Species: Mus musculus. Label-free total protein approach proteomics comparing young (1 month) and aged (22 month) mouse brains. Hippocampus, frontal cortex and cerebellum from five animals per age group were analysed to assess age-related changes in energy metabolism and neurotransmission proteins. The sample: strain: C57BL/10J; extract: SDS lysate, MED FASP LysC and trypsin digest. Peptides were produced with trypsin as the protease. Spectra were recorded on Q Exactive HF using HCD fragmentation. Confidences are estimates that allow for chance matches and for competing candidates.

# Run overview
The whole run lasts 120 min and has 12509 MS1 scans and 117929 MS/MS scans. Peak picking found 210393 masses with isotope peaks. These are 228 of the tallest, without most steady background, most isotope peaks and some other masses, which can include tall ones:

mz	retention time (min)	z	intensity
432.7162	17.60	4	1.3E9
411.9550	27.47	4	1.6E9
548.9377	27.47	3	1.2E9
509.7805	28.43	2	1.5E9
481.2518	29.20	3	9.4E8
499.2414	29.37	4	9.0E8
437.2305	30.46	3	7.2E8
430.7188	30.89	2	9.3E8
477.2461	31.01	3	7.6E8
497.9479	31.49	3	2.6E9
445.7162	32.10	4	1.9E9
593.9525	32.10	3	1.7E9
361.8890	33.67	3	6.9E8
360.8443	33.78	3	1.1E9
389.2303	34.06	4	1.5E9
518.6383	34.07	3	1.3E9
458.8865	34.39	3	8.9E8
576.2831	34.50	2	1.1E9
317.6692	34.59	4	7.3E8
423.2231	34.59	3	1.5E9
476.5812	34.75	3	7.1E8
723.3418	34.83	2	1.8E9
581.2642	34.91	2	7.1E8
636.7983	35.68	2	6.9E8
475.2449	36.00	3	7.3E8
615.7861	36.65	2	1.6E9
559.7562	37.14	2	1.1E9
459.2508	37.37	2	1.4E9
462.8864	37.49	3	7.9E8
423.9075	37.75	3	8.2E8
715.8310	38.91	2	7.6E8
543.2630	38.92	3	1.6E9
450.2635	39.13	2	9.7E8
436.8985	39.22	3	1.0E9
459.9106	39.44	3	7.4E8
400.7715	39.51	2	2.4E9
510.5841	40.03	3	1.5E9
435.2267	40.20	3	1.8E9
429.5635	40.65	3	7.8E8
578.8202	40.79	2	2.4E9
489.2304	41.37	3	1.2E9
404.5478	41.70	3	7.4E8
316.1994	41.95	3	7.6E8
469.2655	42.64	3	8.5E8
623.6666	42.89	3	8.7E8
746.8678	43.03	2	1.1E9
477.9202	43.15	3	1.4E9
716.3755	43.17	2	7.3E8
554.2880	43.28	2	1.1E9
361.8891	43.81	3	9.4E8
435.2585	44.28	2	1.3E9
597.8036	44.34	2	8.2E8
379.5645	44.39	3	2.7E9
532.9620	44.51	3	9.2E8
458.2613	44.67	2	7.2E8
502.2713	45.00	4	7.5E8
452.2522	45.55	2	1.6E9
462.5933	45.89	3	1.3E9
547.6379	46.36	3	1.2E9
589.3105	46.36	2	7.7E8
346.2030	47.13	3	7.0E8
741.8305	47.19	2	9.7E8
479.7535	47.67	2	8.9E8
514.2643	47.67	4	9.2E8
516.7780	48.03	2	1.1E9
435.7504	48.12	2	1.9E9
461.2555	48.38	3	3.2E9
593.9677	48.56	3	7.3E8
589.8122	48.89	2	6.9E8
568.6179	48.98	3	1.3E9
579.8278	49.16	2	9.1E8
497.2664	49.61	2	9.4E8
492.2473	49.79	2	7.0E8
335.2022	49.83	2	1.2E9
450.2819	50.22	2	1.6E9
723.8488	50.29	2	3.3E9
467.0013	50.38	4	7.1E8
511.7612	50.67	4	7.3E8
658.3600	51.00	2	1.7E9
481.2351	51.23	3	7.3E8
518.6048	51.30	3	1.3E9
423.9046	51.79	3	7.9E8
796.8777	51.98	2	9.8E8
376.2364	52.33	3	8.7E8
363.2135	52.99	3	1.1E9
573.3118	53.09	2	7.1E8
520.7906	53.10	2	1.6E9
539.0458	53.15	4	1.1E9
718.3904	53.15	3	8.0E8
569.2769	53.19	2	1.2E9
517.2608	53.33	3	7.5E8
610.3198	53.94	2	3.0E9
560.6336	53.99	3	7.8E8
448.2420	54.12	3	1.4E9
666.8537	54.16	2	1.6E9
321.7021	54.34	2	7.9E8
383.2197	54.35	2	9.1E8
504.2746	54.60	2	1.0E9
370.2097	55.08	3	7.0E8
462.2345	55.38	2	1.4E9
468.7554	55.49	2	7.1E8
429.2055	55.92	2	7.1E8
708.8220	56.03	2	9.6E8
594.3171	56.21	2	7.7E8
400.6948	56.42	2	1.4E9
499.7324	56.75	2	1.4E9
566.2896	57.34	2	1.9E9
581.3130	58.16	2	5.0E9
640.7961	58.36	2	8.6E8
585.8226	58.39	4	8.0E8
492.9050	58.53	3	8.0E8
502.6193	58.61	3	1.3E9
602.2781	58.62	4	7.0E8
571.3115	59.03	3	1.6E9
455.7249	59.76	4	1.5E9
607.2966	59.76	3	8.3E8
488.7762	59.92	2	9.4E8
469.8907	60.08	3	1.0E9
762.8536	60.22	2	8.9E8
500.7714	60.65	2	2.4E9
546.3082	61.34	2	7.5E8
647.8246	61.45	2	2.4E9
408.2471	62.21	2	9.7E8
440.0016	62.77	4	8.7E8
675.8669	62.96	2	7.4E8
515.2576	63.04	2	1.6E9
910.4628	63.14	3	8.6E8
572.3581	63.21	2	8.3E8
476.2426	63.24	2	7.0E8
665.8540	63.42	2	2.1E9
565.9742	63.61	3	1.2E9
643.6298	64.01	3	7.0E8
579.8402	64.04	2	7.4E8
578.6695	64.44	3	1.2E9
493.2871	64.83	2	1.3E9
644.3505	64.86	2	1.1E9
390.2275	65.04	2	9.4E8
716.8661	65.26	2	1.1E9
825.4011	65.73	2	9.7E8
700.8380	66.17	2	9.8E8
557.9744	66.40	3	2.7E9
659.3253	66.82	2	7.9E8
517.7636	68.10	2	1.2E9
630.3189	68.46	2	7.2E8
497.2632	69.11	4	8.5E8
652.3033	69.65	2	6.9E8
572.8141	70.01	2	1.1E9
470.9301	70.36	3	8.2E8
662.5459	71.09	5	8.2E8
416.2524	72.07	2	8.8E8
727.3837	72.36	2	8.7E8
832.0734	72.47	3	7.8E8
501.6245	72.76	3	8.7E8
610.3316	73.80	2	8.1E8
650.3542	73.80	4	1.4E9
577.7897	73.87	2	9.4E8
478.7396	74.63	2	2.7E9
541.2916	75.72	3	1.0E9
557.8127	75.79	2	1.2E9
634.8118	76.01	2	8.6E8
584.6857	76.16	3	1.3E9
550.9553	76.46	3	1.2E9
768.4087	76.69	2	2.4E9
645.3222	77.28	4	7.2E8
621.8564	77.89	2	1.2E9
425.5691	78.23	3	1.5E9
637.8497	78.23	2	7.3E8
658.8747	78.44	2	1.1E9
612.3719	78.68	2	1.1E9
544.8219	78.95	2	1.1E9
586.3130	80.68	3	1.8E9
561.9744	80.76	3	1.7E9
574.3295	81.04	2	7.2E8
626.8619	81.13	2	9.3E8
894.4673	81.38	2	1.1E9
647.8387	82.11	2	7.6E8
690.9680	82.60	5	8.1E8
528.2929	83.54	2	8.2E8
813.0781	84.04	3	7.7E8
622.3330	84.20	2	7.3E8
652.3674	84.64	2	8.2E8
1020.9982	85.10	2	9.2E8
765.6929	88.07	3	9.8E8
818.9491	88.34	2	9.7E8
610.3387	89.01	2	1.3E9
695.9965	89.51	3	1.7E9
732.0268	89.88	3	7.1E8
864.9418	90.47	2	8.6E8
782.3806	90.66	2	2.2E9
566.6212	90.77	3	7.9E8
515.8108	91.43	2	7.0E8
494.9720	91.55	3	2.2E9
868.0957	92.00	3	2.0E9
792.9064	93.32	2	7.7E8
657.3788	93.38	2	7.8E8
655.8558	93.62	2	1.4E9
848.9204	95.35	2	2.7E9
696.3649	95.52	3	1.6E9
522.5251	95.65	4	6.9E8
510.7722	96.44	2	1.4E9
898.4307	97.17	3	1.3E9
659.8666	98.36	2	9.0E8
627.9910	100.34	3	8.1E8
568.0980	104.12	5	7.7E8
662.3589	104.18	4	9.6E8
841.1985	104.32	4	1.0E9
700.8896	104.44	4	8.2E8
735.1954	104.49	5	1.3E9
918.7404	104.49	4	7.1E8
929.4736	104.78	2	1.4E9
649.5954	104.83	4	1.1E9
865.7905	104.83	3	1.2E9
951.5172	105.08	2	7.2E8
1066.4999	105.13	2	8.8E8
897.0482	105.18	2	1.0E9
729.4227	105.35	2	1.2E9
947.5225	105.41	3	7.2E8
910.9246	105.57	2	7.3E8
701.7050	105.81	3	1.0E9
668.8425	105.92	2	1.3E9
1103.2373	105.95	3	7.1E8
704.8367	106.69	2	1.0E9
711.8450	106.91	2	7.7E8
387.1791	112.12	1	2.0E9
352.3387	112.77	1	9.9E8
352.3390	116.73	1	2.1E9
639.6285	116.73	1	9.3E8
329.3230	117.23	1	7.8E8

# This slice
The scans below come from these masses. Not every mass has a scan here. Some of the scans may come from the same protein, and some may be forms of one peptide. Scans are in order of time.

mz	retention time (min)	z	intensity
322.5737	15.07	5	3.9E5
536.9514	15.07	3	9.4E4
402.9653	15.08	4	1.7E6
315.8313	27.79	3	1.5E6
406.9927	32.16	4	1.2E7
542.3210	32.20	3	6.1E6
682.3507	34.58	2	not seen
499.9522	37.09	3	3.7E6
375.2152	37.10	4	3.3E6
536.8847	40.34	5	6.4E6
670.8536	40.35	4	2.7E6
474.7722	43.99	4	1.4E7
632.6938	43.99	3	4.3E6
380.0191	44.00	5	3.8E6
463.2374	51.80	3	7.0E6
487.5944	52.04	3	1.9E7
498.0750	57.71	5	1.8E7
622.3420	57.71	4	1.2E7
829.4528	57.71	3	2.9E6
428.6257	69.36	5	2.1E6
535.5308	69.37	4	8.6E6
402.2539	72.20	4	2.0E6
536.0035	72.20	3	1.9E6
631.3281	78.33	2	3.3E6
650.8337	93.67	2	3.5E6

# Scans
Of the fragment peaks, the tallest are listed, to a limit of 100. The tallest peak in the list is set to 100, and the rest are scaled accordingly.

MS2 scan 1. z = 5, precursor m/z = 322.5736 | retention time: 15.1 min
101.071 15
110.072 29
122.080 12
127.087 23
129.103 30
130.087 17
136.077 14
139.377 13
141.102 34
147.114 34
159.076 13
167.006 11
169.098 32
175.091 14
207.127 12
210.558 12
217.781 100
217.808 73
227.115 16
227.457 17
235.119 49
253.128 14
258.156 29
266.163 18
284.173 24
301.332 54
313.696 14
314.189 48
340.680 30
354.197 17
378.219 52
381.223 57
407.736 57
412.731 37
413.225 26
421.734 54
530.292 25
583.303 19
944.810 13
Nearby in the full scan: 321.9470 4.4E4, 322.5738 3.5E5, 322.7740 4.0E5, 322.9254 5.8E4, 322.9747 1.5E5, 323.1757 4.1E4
Fragment annotation:
y1	147.114
y2	284.173
y3	381.223
y5	583.303
y6++	340.680
y6+++	227.457
b5++	314.189
b6++	378.219
b7++	421.734
y1-H2O	129.103
y1-NH3	130.087
y2-H2O	266.163
b2-NH3	227.115
b7-H2O++	412.731
b7-NH3++	413.225
Q immonium	101.071
H immonium	110.072
Likeliest peptide: SRLNRQSSPAMPHK [confident]
From: Traf2 and NCK-interacting protein kinase (Tnik, P83510)

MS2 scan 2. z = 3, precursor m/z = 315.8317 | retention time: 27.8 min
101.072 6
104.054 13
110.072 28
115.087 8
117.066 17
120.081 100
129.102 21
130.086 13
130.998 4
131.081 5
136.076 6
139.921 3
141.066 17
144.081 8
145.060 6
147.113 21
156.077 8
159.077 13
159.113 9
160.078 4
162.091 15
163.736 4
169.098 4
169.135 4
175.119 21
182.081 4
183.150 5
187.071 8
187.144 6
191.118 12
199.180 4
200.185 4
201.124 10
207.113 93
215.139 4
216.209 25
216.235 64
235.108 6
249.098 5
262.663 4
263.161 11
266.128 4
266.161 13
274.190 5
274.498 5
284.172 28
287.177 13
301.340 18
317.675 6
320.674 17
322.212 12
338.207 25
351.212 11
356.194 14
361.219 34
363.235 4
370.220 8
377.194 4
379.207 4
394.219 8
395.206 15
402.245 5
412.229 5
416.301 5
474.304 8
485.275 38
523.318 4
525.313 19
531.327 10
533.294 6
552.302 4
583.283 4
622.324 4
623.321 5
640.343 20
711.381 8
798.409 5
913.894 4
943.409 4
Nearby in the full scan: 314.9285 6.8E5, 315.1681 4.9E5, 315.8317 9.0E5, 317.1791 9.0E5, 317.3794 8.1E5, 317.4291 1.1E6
Fragment annotation:
y1	147.113
y2	284.172
y3	412.229
y4	525.313
y4++	263.161
y5	640.343
y5++	320.674
y6	711.381
y6++	356.194
b2	235.108
y1-H2O	129.102
y1-NH3	130.086
y2-H2O	266.161
y3-H2O	394.219
y3-NH3	395.206
y5-NH3	623.321
a2	207.113
internal LQH	379.207
Q immonium	101.072
H immonium	110.072
F immonium	120.081
Likeliest peptide: SFADLQHK [confident]
From: Traf2 and NCK-interacting protein kinase (Tnik, P83510)

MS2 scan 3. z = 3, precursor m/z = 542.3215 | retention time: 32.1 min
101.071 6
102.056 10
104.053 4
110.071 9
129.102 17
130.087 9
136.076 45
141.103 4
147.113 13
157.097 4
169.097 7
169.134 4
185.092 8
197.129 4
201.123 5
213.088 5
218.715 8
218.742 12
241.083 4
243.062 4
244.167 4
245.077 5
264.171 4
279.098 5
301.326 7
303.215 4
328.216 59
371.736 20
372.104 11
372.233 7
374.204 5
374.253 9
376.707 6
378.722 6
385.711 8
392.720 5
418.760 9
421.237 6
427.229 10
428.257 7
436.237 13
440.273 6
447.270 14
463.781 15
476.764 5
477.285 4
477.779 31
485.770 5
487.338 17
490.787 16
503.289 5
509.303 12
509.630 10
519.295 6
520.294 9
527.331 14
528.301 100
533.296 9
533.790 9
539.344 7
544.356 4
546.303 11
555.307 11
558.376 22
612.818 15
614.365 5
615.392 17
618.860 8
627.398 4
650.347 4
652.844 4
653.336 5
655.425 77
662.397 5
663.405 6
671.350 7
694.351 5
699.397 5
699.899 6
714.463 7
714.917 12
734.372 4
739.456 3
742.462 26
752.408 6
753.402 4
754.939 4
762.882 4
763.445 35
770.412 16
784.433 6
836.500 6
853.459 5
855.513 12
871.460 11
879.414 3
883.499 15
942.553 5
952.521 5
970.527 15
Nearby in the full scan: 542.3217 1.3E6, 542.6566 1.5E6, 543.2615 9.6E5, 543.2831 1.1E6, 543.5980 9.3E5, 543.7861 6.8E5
Fragment annotation:
y1	147.113
y2	303.215
y3	374.253
y4	487.338
y4++	244.167
y5	558.376
y6	655.425
y6++	328.216
y7	742.462
y7++	371.736
y13++	714.917
y14++	763.445
y14+++	509.303
b2	197.129
b7	770.412
b7++	385.711
b8	883.499
b9	970.527
b9++	485.770
y1-H2O	129.102
y1-NH3	130.087
y14-NH3++	754.939
b7-H2O	752.408
b7-NH3	753.402
b7-H2O++	376.707
b9-H2O	952.521
b9-H2O++	476.764
a2	169.134
internal PQRTTS	671.350
Q immonium	101.071
Likeliest peptide: VPQRTTSISPALARK [confident]
From: Traf2 and NCK-interacting protein kinase (Tnik, P83510)

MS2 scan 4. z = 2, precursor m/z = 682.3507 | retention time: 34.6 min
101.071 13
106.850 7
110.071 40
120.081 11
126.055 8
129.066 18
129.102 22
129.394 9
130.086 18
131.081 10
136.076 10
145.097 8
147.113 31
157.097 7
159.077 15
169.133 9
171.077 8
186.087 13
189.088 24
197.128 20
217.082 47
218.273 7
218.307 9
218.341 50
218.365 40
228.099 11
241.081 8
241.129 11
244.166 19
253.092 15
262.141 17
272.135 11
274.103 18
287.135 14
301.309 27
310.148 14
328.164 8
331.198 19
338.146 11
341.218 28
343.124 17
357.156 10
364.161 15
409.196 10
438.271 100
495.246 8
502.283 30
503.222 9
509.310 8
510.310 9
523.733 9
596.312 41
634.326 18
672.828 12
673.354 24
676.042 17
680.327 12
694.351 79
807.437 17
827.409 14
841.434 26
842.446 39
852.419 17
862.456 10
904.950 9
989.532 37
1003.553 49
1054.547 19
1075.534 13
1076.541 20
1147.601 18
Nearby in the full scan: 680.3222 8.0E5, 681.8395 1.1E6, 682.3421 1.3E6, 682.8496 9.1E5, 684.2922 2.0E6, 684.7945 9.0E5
Fragment annotation:
y1	147.113
y3	331.198
y6	694.351
y7	807.437
y9	1003.553
y9++	502.283
y11	1147.601
b2	217.082
b3	274.103
y1-H2O	129.102
y1-NH3	130.086
b4-H2O	343.124
a2	189.088
internal PHE	364.161
H immonium	110.071
Likeliest peptide: SEGSPVLPHEPSK [fairly confident]
From: Traf2 and NCK-interacting protein kinase (Tnik, P83510)

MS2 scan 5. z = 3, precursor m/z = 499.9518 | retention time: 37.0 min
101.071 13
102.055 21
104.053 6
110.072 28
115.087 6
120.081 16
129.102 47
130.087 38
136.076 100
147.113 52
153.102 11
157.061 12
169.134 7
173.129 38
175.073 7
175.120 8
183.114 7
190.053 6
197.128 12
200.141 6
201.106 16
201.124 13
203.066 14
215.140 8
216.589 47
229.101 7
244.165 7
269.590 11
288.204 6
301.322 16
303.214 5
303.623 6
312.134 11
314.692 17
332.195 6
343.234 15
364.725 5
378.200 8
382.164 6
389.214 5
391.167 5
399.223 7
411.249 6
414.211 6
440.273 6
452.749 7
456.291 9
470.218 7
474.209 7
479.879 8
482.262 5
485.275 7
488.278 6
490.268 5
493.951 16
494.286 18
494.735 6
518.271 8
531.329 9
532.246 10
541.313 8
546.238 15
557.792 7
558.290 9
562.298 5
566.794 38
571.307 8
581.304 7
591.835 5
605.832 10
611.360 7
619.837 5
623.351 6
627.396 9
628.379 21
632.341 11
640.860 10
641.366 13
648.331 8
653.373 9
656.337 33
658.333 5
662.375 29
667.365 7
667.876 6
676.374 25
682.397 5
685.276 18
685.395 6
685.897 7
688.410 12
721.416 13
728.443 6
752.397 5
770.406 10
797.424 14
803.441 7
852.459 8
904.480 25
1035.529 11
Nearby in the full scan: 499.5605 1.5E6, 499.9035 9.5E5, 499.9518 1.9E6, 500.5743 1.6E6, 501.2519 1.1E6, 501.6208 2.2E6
Fragment annotation:
y1	147.113
y5	627.396
y6	728.443
y6++	364.725
b5	641.366
b6	770.406
b9++	571.307
b10++	619.837
b11++	676.374
y1-H2O	129.102
y1-NH3	130.087
b5-H2O	623.351
b6-H2O	752.397
b9-H2O++	562.298
b11-H2O++	667.365
a1	102.055
a2	215.140
prec-H2O+++	493.951
prec-H2O+++ 13C	494.286
Likeliest peptide: ELRIEETNRPLK [confident]
From: Traf2 and NCK-interacting protein kinase (Tnik, P83510)

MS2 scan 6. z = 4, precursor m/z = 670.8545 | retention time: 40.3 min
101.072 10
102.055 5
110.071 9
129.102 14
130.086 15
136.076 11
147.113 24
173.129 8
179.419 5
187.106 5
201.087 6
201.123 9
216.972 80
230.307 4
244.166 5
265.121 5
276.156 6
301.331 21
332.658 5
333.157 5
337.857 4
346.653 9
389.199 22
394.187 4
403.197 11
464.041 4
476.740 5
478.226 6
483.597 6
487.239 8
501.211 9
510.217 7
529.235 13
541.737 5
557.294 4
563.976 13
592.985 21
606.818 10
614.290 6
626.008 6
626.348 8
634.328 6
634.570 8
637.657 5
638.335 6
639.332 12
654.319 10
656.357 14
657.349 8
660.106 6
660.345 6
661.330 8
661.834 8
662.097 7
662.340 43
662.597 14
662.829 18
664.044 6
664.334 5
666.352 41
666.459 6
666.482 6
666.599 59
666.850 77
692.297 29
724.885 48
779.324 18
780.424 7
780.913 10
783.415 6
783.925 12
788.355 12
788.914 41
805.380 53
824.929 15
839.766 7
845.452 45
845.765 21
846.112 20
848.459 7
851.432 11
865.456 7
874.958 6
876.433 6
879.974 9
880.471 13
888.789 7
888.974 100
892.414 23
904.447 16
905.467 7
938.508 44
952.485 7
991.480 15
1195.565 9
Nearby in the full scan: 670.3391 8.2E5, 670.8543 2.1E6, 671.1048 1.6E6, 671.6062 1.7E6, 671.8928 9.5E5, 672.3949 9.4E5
Fragment annotation:
y1	147.113
y2	276.156
y10++	656.357
y11++	724.885
y11+++	483.597
y12++	788.914
y13++	845.452
y13+++	563.976
y14++	888.974
y14+++	592.985
y15++	938.508
y15+++	626.008
b4	529.235
b4++	265.121
b5	692.297
b5++	346.653
b6	805.380
b6++	403.197
b7	904.447
b8	991.480
b15+++	637.657
y1-H2O	129.102
y1-NH3	130.086
y14-H2O++	879.974
y14-NH3++	880.471
b6-NH3	788.355
b6-H2O++	394.187
b8-H2O++	487.239
a1	101.072
prec-H2O++++	666.352
prec-NH3++++	666.599
internal SL-CO	173.129
internal VS	187.106
internal SL	201.123
E immonium	102.055
H immonium	110.071
Y immonium	136.076
y15+++ 13C	626.348
prec-NH3++++ 13C	666.850
Likeliest peptide: QERDYLVSLQHQRQEQRPLEK [confident]
From: Traf2 and NCK-interacting protein kinase (Tnik, P83510)

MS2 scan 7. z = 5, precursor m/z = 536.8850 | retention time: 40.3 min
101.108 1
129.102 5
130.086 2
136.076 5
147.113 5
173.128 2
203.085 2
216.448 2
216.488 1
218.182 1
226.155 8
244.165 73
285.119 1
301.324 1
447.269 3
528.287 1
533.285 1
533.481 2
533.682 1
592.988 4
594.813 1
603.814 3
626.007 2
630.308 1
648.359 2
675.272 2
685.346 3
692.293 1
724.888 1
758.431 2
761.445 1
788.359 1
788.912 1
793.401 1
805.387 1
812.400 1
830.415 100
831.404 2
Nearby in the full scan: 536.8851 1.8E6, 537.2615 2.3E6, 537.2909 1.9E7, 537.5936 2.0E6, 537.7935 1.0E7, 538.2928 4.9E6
The same neutral mass as scan 6, in a different charge state and at about the same time. The peaks in common include that scan's b5, b6, y1, y11++, y12++, y14+++ and y15+++.
Fragment annotation:
y1	147.113
y11++	724.888
y12++	788.912
y14+++	592.988
y15+++	626.007
b5	692.293
b6	805.387
b11++	685.346
y1-H2O	129.102
y1-NH3	130.086
b5-NH3	675.272
b6-NH3	788.359
prec-H2O^5	533.285
prec-NH3^5	533.481
K immonium	101.108
Y immonium	136.076
prec-NH3^5 13C	533.682
Likeliest peptide: QERDYLVSLQHQRQEQRPLEK [fairly confident]
From: Traf2 and NCK-interacting protein kinase (Tnik, P83510)

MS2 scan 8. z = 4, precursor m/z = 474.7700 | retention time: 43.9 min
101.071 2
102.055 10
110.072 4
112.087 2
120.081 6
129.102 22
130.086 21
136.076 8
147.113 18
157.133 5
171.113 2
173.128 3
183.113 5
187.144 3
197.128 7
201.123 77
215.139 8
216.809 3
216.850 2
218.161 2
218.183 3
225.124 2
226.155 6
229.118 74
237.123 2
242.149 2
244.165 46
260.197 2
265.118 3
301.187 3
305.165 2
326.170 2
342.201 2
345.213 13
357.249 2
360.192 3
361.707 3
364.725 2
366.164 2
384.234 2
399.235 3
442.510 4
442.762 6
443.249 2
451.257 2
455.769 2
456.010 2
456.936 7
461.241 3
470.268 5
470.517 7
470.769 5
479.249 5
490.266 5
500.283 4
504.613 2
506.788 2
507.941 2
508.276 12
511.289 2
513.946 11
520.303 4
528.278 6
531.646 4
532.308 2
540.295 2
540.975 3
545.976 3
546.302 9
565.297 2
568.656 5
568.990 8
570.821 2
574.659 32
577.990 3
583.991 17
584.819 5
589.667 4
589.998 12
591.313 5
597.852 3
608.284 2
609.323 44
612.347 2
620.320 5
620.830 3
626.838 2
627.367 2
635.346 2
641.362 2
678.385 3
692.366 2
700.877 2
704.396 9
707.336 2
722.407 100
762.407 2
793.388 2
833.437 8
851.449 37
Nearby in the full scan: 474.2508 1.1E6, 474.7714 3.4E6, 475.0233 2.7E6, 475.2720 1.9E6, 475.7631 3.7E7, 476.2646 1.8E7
Fragment annotation:
y1	147.113
y2	260.197
y3	357.249
y6++	364.725
y11+++	456.936
y14++++	442.510
b3	399.235
b4	528.278
b5	641.362
b8++	520.303
b9++	584.819
b10++	635.346
b11++	692.366
b12+++	513.946
b13+++	546.302
b14+++	583.991
y1-H2O	129.102
y1-NH3	130.086
b2-H2O	225.124
b8-H2O++	511.289
a1	102.055
a2	215.139
a4	500.283
prec-H2O++++	470.268
prec-NH3++++	470.517
R-NH3 immonium	112.087
y14++++ 13C	442.762
prec-NH3++++ 13C	470.769
Likeliest peptide: ELRELRIEETNRPLK [confident]
From: Traf2 and NCK-interacting protein kinase (Tnik, P83510)
Apparently also in the isolation window: VEITYTPK, charge 2, m/z 475.76; its peaks: b2 229.118, y2 244.165, b3 342.201, y3 345.213, b4 443.249, y4 508.276, y5 609.323, y6 722.407, y7 851.449

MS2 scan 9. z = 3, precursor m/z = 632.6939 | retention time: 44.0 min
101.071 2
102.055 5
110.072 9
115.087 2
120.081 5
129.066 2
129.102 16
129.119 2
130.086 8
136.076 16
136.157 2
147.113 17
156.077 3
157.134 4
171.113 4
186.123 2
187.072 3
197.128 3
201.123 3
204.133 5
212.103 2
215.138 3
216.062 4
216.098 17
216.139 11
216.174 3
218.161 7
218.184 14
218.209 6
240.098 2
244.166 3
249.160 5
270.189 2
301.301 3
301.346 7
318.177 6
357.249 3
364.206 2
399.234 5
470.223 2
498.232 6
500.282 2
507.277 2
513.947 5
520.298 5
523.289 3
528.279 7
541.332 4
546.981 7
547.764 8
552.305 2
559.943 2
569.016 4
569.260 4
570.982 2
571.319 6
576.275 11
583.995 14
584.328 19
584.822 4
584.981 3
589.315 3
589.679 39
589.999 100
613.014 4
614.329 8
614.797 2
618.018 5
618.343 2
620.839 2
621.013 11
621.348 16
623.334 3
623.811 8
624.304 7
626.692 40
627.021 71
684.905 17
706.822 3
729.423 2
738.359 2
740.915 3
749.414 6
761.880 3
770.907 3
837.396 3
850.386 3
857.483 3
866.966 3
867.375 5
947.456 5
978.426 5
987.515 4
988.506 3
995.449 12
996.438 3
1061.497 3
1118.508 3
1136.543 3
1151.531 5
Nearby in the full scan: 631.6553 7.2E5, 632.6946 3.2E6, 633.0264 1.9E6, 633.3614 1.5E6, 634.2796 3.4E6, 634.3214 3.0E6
Same neutral mass as scan 8, in a different charge state and at about the same time. Shared peaks include that scan's b3, b4, b8++, b9++, y1 and y3.
Fragment annotation:
y1	147.113
y3	357.249
y7	857.483
y11++	684.905
y12++	749.414
y14+++	589.679
b3	399.234
b4	528.279
b8++	520.298
b9++	584.822
y1-H2O	129.102
y1-NH3	130.086
y12-NH3++	740.915
b14-NH3++	866.966
a1	102.055
a2	215.138
a4	500.282
prec-H2O+++	626.692
prec-NH3+++	627.021
Likeliest peptide: ELRELRIEETNRPLK [fairly confident]
From: Traf2 and NCK-interacting protein kinase (Tnik, P83510)

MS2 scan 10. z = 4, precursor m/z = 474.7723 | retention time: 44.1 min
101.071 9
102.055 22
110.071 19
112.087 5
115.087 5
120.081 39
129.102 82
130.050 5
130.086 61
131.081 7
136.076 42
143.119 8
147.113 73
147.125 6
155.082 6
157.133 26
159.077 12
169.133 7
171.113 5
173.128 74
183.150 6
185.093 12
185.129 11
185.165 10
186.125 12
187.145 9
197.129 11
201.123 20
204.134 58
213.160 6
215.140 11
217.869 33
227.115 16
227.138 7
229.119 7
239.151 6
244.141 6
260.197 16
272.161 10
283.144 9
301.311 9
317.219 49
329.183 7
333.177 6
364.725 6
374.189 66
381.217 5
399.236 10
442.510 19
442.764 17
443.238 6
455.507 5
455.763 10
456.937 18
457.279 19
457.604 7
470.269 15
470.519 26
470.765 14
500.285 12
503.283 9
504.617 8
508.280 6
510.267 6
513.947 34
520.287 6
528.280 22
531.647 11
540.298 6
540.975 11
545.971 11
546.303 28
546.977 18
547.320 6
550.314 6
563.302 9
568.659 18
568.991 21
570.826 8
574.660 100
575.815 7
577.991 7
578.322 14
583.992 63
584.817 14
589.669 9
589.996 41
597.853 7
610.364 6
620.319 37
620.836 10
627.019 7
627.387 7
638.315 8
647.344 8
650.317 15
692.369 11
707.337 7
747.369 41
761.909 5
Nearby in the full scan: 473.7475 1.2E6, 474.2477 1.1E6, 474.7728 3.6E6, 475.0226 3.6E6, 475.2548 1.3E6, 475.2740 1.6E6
Same neutral mass as scan 9, in a different charge state and at about the same time. Recurring here: scan 9's b3, b4, b9++ and y1.
Fragment annotation:
y1	147.113
y2	260.197
y5	627.387
y6++	364.725
y9++	550.314
y11+++	456.937
y14++++	442.510
b3	399.236
b4	528.280
b9++	584.817
b11++	692.369
b12+++	513.947
b13+++	546.303
b14+++	583.992
y1-H2O	129.102
y1-NH3	130.086
y5-NH3	610.364
b3-H2O	381.217
b4-H2O	510.267
b9-H2O++	575.815
b12-NH3++	761.909
a1	102.055
a2	215.140
a4	500.285
prec-H2O++++	470.269
prec-NH3++++	470.519
R-NH3 immonium	112.087
y14++++ 13C	442.764
prec-NH3++++ 13C	470.765
Likeliest peptide: ELRELRIEETNRPLK [confident]
From: Traf2 and NCK-interacting protein kinase (Tnik, P83510)

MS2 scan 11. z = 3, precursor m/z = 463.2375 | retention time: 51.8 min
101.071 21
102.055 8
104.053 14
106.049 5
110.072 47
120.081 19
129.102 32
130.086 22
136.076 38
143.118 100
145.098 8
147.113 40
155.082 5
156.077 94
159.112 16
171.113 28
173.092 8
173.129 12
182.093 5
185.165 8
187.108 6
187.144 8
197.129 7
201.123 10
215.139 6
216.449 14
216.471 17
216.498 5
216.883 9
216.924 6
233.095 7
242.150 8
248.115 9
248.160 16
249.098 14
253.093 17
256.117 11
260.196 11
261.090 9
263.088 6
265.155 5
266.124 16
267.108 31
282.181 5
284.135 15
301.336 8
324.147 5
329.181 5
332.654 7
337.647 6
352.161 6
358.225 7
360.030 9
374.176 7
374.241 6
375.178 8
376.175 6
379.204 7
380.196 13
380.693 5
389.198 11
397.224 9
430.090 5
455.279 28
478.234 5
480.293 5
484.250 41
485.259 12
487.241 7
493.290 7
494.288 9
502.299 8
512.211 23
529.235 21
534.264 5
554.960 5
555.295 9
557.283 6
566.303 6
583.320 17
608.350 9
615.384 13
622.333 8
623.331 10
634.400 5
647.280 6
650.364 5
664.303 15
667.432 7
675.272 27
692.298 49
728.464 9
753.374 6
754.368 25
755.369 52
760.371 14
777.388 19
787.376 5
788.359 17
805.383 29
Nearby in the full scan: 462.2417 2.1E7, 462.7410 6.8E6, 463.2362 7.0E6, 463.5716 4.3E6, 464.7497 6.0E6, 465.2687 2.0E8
Relative to scan 6, the neutral mass is about 1292.70 Da lighter. Recurring here: scan 6's b4, b5 and b6.
Fragment annotation:
y1	156.077
y2	284.135
y4	484.250
y5	583.320
b4	529.235
b5	692.298
b6	805.383
y2-H2O	266.124
y2-NH3	267.108
y3-NH3	380.196
y9-NH3++	557.283
b4-NH3	512.211
b4-H2O++	256.117
b5-NH3	675.272
b5-H2O++	337.647
b6-H2O	787.376
b6-NH3	788.359
b8-H2O++	487.241
a1	101.071
a5	664.303
a6	777.388
internal SLQ	329.181
E immonium	102.055
H immonium	110.072
Y immonium	136.076
Likeliest peptide: QERDYLVSLQH [confident]
From: Traf2 and NCK-interacting protein kinase (Tnik, P83510)

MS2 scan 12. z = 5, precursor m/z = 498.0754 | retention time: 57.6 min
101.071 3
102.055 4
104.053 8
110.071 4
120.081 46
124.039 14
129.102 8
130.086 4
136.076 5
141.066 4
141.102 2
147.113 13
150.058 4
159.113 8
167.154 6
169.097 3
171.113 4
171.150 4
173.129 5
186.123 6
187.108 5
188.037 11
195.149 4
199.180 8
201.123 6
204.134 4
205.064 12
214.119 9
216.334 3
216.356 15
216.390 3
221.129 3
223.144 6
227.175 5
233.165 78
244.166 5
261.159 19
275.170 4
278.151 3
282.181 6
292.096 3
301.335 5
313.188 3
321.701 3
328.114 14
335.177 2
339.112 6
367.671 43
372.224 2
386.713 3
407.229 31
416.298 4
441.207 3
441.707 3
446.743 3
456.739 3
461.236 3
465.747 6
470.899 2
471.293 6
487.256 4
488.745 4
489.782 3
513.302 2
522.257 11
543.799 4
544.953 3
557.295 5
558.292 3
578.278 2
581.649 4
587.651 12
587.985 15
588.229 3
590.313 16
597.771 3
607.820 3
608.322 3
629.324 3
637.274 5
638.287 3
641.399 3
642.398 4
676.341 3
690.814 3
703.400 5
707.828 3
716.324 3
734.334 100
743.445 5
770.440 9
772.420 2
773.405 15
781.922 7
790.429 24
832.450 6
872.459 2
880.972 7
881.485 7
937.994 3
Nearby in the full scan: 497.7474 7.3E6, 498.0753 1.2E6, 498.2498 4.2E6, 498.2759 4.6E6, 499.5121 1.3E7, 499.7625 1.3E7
Fragment annotation:
y1	147.113
y3	416.298
y5	642.398
y5++	321.701
y6	743.445
y6++	372.224
y10++	590.313
y13++	781.922
y14++	832.450
y15++	880.972
y15+++	587.651
y16++	937.994
b2	201.123
b5	513.302
b16++	872.459
y1-H2O	129.102
y1-NH3	130.086
y5-NH3++	313.188
y13-NH3++	773.405
b3-H2O	282.181
a2	173.129
E immonium	102.055
H immonium	110.071
y15+++ 13C	587.985
Likeliest peptide: ISVVNVNPTNIRPHSDTPEIRK [confident]
From: Traf2 and NCK-interacting protein kinase (Tnik, P83510)
Apparently also in the isolation window: GM(+15.99)SISDLAGK, charge 2, m/z 497.75; its peaks: y2 204.134, b2 205.064, y3 275.170, b3 292.096, y7 703.400, y8 790.429

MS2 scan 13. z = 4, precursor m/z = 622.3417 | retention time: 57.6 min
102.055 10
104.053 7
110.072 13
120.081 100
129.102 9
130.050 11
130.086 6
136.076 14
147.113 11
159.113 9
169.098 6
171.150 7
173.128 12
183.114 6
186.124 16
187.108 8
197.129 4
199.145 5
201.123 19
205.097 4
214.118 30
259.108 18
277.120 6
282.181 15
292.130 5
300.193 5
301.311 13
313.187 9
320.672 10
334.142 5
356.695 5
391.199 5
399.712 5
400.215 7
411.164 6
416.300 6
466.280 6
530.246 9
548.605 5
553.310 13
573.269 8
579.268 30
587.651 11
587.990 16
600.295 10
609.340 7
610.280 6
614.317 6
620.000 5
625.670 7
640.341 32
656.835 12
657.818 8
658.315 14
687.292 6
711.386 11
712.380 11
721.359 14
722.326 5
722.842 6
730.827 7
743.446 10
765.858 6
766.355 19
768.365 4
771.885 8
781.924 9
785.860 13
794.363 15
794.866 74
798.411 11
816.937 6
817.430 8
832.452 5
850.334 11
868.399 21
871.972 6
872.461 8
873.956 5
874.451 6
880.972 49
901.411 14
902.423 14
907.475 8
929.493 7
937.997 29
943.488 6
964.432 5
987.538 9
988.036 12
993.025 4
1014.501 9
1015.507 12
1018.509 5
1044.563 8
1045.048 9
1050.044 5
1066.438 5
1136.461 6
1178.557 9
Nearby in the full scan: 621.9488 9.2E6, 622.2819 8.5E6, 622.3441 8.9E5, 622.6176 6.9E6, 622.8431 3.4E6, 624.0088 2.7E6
The same neutral mass as scan 12, in a different charge state and at about the same time. Shared peaks include that scan's y1, y3, y6, y13++, y14++, y15++, y15+++ and y16++.
Fragment annotation:
y1	147.113
y3	416.300
y6	743.446
y13++	781.924
y14++	832.452
y15++	880.972
y15+++	587.651
y16++	937.997
y16+++	625.670
y17++	987.538
y18++	1044.563
b2	201.123
b3	300.193
b16++	872.461
y1-H2O	129.102
y1-NH3	130.086
y5-NH3++	313.187
y15-H2O++	871.972
y16-NH3++	929.493
b2-H2O	183.114
b3-H2O	282.181
b9-NH3	907.475
a2	173.128
E immonium	102.055
H immonium	110.072
y15+++ 13C	587.990
y17++ 13C	988.036
Likeliest peptide: ISVVNVNPTNIRPHSDTPEIRK [confident]
From: Traf2 and NCK-interacting protein kinase (Tnik, P83510)

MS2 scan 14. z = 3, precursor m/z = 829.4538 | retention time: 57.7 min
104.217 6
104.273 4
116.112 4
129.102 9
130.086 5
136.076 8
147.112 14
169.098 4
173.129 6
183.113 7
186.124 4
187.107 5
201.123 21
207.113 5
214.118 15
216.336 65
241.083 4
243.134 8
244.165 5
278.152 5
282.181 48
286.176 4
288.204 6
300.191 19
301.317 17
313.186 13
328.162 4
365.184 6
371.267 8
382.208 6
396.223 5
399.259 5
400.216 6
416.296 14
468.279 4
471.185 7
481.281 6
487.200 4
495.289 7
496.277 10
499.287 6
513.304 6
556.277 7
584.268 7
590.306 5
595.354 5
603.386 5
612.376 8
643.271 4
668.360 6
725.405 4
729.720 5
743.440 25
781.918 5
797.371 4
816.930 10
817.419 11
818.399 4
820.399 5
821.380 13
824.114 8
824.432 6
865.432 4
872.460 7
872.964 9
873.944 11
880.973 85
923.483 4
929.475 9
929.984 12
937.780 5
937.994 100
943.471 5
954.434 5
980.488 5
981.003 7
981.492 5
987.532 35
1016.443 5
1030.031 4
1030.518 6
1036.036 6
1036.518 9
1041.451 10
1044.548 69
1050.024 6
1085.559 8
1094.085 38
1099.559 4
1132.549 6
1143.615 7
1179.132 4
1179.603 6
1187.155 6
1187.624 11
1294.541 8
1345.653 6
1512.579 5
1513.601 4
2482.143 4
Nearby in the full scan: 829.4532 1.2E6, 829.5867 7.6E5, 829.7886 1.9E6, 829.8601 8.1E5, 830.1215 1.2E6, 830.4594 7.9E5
Same neutral mass as scan 12, in a different charge state and at about the same time. Recurring here: scan 12's b16++, y1, y3, y6, y10++, y13++, y15++ and y16++.
Fragment annotation:
y1	147.112
y3	416.296
y6	743.440
y10	1179.603
y10++	590.306
y11++	668.360
y13++	781.918
y15++	880.973
y16++	937.994
y17++	987.532
y18++	1044.548
y19++	1094.085
y19+++	729.720
y20++	1143.615
b2	201.123
b3	300.191
b4	399.259
b5	513.304
b6	612.376
b16++	872.460
b19++	1036.036
y1-H2O	129.102
y1-NH3	130.086
y5-NH3++	313.186
y16-NH3++	929.475
y19-NH3++	1085.559
b2-H2O	183.113
b3-H2O	282.181
b5-H2O	495.289
b5-NH3	496.277
b6-NH3	595.354
a2	173.129
a4	371.267
internal SV-H2O	169.098
internal VN-CO	186.124
internal SV	187.107
internal VN	214.118
internal EI	243.134
internal SVV	286.176
internal NVN	328.162
internal SVVN	400.216
b16++ 13C	872.964
y16-NH3++ 13C	929.984
Likeliest peptide: ISVVNVNPTNIRPHSDTPEIRK [confident]
From: Traf2 and NCK-interacting protein kinase (Tnik, P83510)

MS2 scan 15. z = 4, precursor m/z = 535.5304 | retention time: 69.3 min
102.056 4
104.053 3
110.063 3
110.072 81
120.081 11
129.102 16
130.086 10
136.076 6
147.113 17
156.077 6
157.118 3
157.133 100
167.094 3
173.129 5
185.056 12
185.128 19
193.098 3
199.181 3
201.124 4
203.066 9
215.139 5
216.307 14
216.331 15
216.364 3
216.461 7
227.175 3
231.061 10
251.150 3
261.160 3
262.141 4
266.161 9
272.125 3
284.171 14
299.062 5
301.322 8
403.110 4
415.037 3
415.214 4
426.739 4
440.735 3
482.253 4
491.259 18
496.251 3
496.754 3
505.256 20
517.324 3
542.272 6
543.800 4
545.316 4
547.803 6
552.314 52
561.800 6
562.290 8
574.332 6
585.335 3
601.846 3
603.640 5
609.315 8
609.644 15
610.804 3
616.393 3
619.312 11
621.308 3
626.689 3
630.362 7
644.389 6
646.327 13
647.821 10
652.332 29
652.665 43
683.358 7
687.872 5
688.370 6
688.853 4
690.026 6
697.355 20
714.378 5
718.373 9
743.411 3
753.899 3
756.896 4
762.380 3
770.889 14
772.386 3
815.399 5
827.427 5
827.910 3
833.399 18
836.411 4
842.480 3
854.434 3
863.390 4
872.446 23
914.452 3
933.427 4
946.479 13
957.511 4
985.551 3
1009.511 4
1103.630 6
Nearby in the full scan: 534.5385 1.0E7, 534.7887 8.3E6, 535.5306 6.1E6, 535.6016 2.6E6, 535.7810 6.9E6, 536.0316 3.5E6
Fragment annotation:
y1	147.113
y2	284.171
y3	415.214
y6	718.373
y7	833.399
y8	946.479
y9++	542.272
y11++	621.308
y16+++	609.315
y17+++	652.332
y18+++	690.026
b2	185.128
b17+++	619.312
y1-H2O	129.102
y1-NH3	130.086
y2-H2O	266.161
b16-NH3++	854.434
a2	157.133
internal HL	251.150
internal DGV	272.125
E immonium	102.056
M immonium	104.053
H immonium	110.072
F immonium	120.081
y16+++ 13C	609.644
y17+++ 13C	652.665
Likeliest peptide: AIEIRSVETGHLDGVFMHK [confident]
From: Traf2 and NCK-interacting protein kinase (Tnik, P83510) (or a close relative)

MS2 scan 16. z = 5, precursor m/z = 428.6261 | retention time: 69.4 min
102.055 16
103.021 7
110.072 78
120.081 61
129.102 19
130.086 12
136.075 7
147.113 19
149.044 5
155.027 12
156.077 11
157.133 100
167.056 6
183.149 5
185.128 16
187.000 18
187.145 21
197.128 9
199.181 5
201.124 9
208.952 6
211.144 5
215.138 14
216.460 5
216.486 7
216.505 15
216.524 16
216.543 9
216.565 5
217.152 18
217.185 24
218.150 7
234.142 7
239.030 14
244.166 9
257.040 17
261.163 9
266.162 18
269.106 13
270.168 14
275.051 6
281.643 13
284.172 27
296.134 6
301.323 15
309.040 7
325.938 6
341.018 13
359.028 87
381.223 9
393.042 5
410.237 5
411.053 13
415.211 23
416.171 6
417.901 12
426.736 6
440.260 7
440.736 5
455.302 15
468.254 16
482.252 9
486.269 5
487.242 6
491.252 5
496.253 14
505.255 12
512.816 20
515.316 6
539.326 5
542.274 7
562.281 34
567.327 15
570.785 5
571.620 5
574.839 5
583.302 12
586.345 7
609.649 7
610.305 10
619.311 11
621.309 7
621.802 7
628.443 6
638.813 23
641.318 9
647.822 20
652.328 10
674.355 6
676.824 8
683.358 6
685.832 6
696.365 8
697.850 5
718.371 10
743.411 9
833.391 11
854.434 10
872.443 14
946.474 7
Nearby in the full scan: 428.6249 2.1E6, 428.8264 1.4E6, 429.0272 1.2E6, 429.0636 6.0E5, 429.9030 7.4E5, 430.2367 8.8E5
Same neutral mass as scan 15, at another charge and at about the same time. Shared peaks include scan 15's y2, y3, y6, y7, y8, y9++, y11++ and y17+++.
Fragment annotation:
y1	147.113
y2	284.172
y3	415.211
y4	562.281
y4++	281.643
y6	718.371
y7	833.391
y8	946.474
y9++	542.274
y10++	570.785
y11++	621.309
y12++	685.832
y15+++	571.620
y17+++	652.328
b2	185.128
b17+++	619.311
y1-H2O	129.102
y1-NH3	130.086
y2-H2O	266.162
y12-H2O++	676.824
b16-NH3++	854.434
a2	157.133
internal TGH	296.134
internal FMH	416.171
internal EIRS	486.269
E immonium	102.055
H immonium	110.072
F immonium	120.081
Likeliest peptide: AIEIRSVETGHLDGVFMHK [confident]
From: Traf2 and NCK-interacting protein kinase (Tnik, P83510) (or a close relative)

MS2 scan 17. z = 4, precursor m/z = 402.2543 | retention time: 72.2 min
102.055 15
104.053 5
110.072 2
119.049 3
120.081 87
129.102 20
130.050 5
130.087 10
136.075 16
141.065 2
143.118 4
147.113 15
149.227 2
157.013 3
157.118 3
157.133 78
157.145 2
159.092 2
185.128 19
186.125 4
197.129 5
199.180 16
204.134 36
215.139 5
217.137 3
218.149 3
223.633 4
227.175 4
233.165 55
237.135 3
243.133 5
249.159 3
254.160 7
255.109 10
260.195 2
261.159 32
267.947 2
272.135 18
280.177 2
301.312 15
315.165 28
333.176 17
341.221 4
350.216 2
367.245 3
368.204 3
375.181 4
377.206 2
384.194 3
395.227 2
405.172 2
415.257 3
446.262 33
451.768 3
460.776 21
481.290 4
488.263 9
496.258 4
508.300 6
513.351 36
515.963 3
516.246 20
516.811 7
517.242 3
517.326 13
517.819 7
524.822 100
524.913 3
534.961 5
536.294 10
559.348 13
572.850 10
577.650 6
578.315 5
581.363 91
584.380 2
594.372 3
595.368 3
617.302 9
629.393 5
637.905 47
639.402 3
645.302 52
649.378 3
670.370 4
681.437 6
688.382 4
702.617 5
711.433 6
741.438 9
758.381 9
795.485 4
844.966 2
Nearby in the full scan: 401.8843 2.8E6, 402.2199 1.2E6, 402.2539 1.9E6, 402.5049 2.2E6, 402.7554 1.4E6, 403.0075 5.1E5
Fragment annotation:
y1	147.113
y2	260.195
y4	513.351
y5	584.380
y6	681.437
y6++	341.221
y7	795.485
y9++	524.822
y9+++	350.216
y10++	581.363
y11++	637.905
y12++	711.433
b2	185.128
y1-H2O	129.102
y1-NH3	130.087
y10-NH3++	572.850
y11-NH3++	629.393
a2	157.133
internal LI-CO	199.180
internal LI	227.175
internal LF-CO	233.165
internal PR	254.160
internal LF	261.159
internal IPR	367.245
internal PRN	368.204
internal IPRN	481.290
internal PRNPA	536.294
F immonium	120.081
Likeliest peptide: ALFLIPRNPAPRLK [confident]
From: Traf2 and NCK-interacting protein kinase (Tnik, P83510)
Apparently also in the isolation window: DRMLEILEGK, charge 3, m/z 401.89; its peaks: y2 204.134, b2 272.135, y3 333.176, y4 446.262, y5 559.348, b5 645.302, y6 688.382, b6 758.381

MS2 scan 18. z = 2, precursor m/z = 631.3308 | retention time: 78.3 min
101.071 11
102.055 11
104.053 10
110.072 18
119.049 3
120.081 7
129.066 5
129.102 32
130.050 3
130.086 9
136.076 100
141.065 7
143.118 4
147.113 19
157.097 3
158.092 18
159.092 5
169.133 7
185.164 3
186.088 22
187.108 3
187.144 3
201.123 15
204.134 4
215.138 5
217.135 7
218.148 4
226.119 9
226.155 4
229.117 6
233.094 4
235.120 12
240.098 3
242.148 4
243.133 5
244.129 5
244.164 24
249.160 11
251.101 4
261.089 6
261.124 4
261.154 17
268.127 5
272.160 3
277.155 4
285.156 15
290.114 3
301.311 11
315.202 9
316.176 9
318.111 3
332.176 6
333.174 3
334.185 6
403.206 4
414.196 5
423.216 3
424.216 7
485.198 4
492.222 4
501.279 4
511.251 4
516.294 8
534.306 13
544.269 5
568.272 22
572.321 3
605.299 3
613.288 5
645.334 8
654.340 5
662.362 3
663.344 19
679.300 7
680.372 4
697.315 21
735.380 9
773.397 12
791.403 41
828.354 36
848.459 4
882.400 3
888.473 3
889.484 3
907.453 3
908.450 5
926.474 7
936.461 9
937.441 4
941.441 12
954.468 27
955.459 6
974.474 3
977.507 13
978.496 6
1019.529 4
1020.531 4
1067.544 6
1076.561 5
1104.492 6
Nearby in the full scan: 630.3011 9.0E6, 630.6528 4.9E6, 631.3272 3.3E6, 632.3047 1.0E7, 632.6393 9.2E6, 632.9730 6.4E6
Fragment annotation:
y1	147.113
y2	244.164
y3	315.202
y4	501.279
y5	572.321
y6	735.380
y7	848.459
y8	977.507
y9	1076.561
b2	186.088
b3	285.156
b4	414.196
y1-H2O	129.102
y1-NH3	130.086
y2-H2O	226.155
b3-NH3	268.127
a2	158.092
internal YAWA	492.222
E immonium	102.055
Y immonium	136.076
W immonium	159.092
Likeliest peptide: NAVEIYAWAPK [confident]
From: Traf2 and NCK-interacting protein kinase (Tnik, P83510)

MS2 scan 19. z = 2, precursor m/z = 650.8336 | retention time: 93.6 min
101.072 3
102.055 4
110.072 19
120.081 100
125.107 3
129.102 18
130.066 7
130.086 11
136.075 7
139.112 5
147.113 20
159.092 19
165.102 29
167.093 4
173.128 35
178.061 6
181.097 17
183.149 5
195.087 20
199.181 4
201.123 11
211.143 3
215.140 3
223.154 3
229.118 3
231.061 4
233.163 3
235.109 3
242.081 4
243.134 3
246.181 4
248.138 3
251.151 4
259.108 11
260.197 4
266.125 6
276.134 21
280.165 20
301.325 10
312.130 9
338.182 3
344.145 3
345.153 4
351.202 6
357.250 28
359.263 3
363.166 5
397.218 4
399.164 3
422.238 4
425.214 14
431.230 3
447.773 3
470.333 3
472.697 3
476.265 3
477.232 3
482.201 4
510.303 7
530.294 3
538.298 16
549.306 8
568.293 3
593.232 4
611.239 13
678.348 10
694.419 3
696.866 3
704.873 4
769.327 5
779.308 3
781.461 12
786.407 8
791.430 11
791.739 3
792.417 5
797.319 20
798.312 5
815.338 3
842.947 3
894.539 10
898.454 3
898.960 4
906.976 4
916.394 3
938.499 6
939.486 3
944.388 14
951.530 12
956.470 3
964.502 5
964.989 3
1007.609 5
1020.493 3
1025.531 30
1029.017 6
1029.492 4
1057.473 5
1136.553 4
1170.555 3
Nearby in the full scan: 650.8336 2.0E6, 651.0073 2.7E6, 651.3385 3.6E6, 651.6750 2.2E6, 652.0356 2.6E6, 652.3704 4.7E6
Fragment annotation:
y1	147.113
y2	246.181
y3	359.263
y5	549.306
y6	678.348
y7	791.430
y8	938.499
y9	1025.531
b2	276.134
b3	363.166
y1-H2O	129.102
y1-NH3	130.086
y10-H2O++	568.293
b2-NH3	259.108
b3-H2O	345.153
b10-H2O	1136.553
a2	248.138
internal SFIE	477.232
Q immonium	101.072
E immonium	102.055
F immonium	120.081
Likeliest peptide: FQSFIESCLVK [confident]
From: Traf2 and NCK-interacting protein kinase (Tnik, P83510)
Apparently also in the isolation window: GHATDEWFLLSSHIPLK, charge 3, m/z 651.01; its peaks: b2 195.087, y2 260.197, b3 266.125, y3 357.250, y4 470.333, b5 482.201, b6 611.239, y6 694.419, y7 781.461, b7 797.319, y8 894.539, b8 944.388, b9 1057.473, b10 1170.555

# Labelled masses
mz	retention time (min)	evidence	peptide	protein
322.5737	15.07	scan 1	SRLNRQSSPAMPHK	Tnik
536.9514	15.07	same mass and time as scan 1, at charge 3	SRLNRQSSPAMPHK	Tnik
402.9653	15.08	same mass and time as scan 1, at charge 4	SRLNRQSSPAMPHK	Tnik
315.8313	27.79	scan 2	SFADLQHK	Tnik
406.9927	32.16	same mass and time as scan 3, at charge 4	VPQRTTSISPALARK	Tnik
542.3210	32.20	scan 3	VPQRTTSISPALARK	Tnik
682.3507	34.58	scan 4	SEGSPVLPHEPSK	Tnik
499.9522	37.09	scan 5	ELRIEETNRPLK	Tnik
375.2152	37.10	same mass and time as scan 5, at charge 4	ELRIEETNRPLK	Tnik
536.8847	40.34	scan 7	QERDYLVSLQHQRQEQRPLEK	Tnik
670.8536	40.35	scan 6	QERDYLVSLQHQRQEQRPLEK	Tnik
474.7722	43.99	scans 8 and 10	ELRELRIEETNRPLK	Tnik
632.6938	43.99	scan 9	ELRELRIEETNRPLK	Tnik
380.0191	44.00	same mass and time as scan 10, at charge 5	ELRELRIEETNRPLK	Tnik
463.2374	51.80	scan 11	QERDYLVSLQH	Tnik
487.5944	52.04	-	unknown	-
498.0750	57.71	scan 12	ISVVNVNPTNIRPHSDTPEIRK	Tnik
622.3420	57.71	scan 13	ISVVNVNPTNIRPHSDTPEIRK	Tnik
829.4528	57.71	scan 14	ISVVNVNPTNIRPHSDTPEIRK	Tnik
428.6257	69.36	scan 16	AIEIRSVETGHLDGVFMHK	Tnik (or a close relative)
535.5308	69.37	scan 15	AIEIRSVETGHLDGVFMHK	Tnik (or a close relative)
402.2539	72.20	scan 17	ALFLIPRNPAPRLK	Tnik
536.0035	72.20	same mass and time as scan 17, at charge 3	ALFLIPRNPAPRLK	Tnik
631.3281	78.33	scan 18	NAVEIYAWAPK	Tnik
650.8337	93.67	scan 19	FQSFIESCLVK	Tnik

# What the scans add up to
- Scans 1, 2, 3, 4, 5, 6, 7, 8, 9, 10, 11, 12, 13, 14, 15, 16, 17, 18 and 19: 13 peptides of Traf2 and NCK-interacting protein kinase (Tnik, P83510). These scans cover residues 241-254, 262-272, 466-486, 512-525, 643-657, 737-749, 773-787, 983-1004, 1127-1137, 1147-1154 and 1264-1282 of its 1323 residues. 1 of the peptides could also come from a close relative.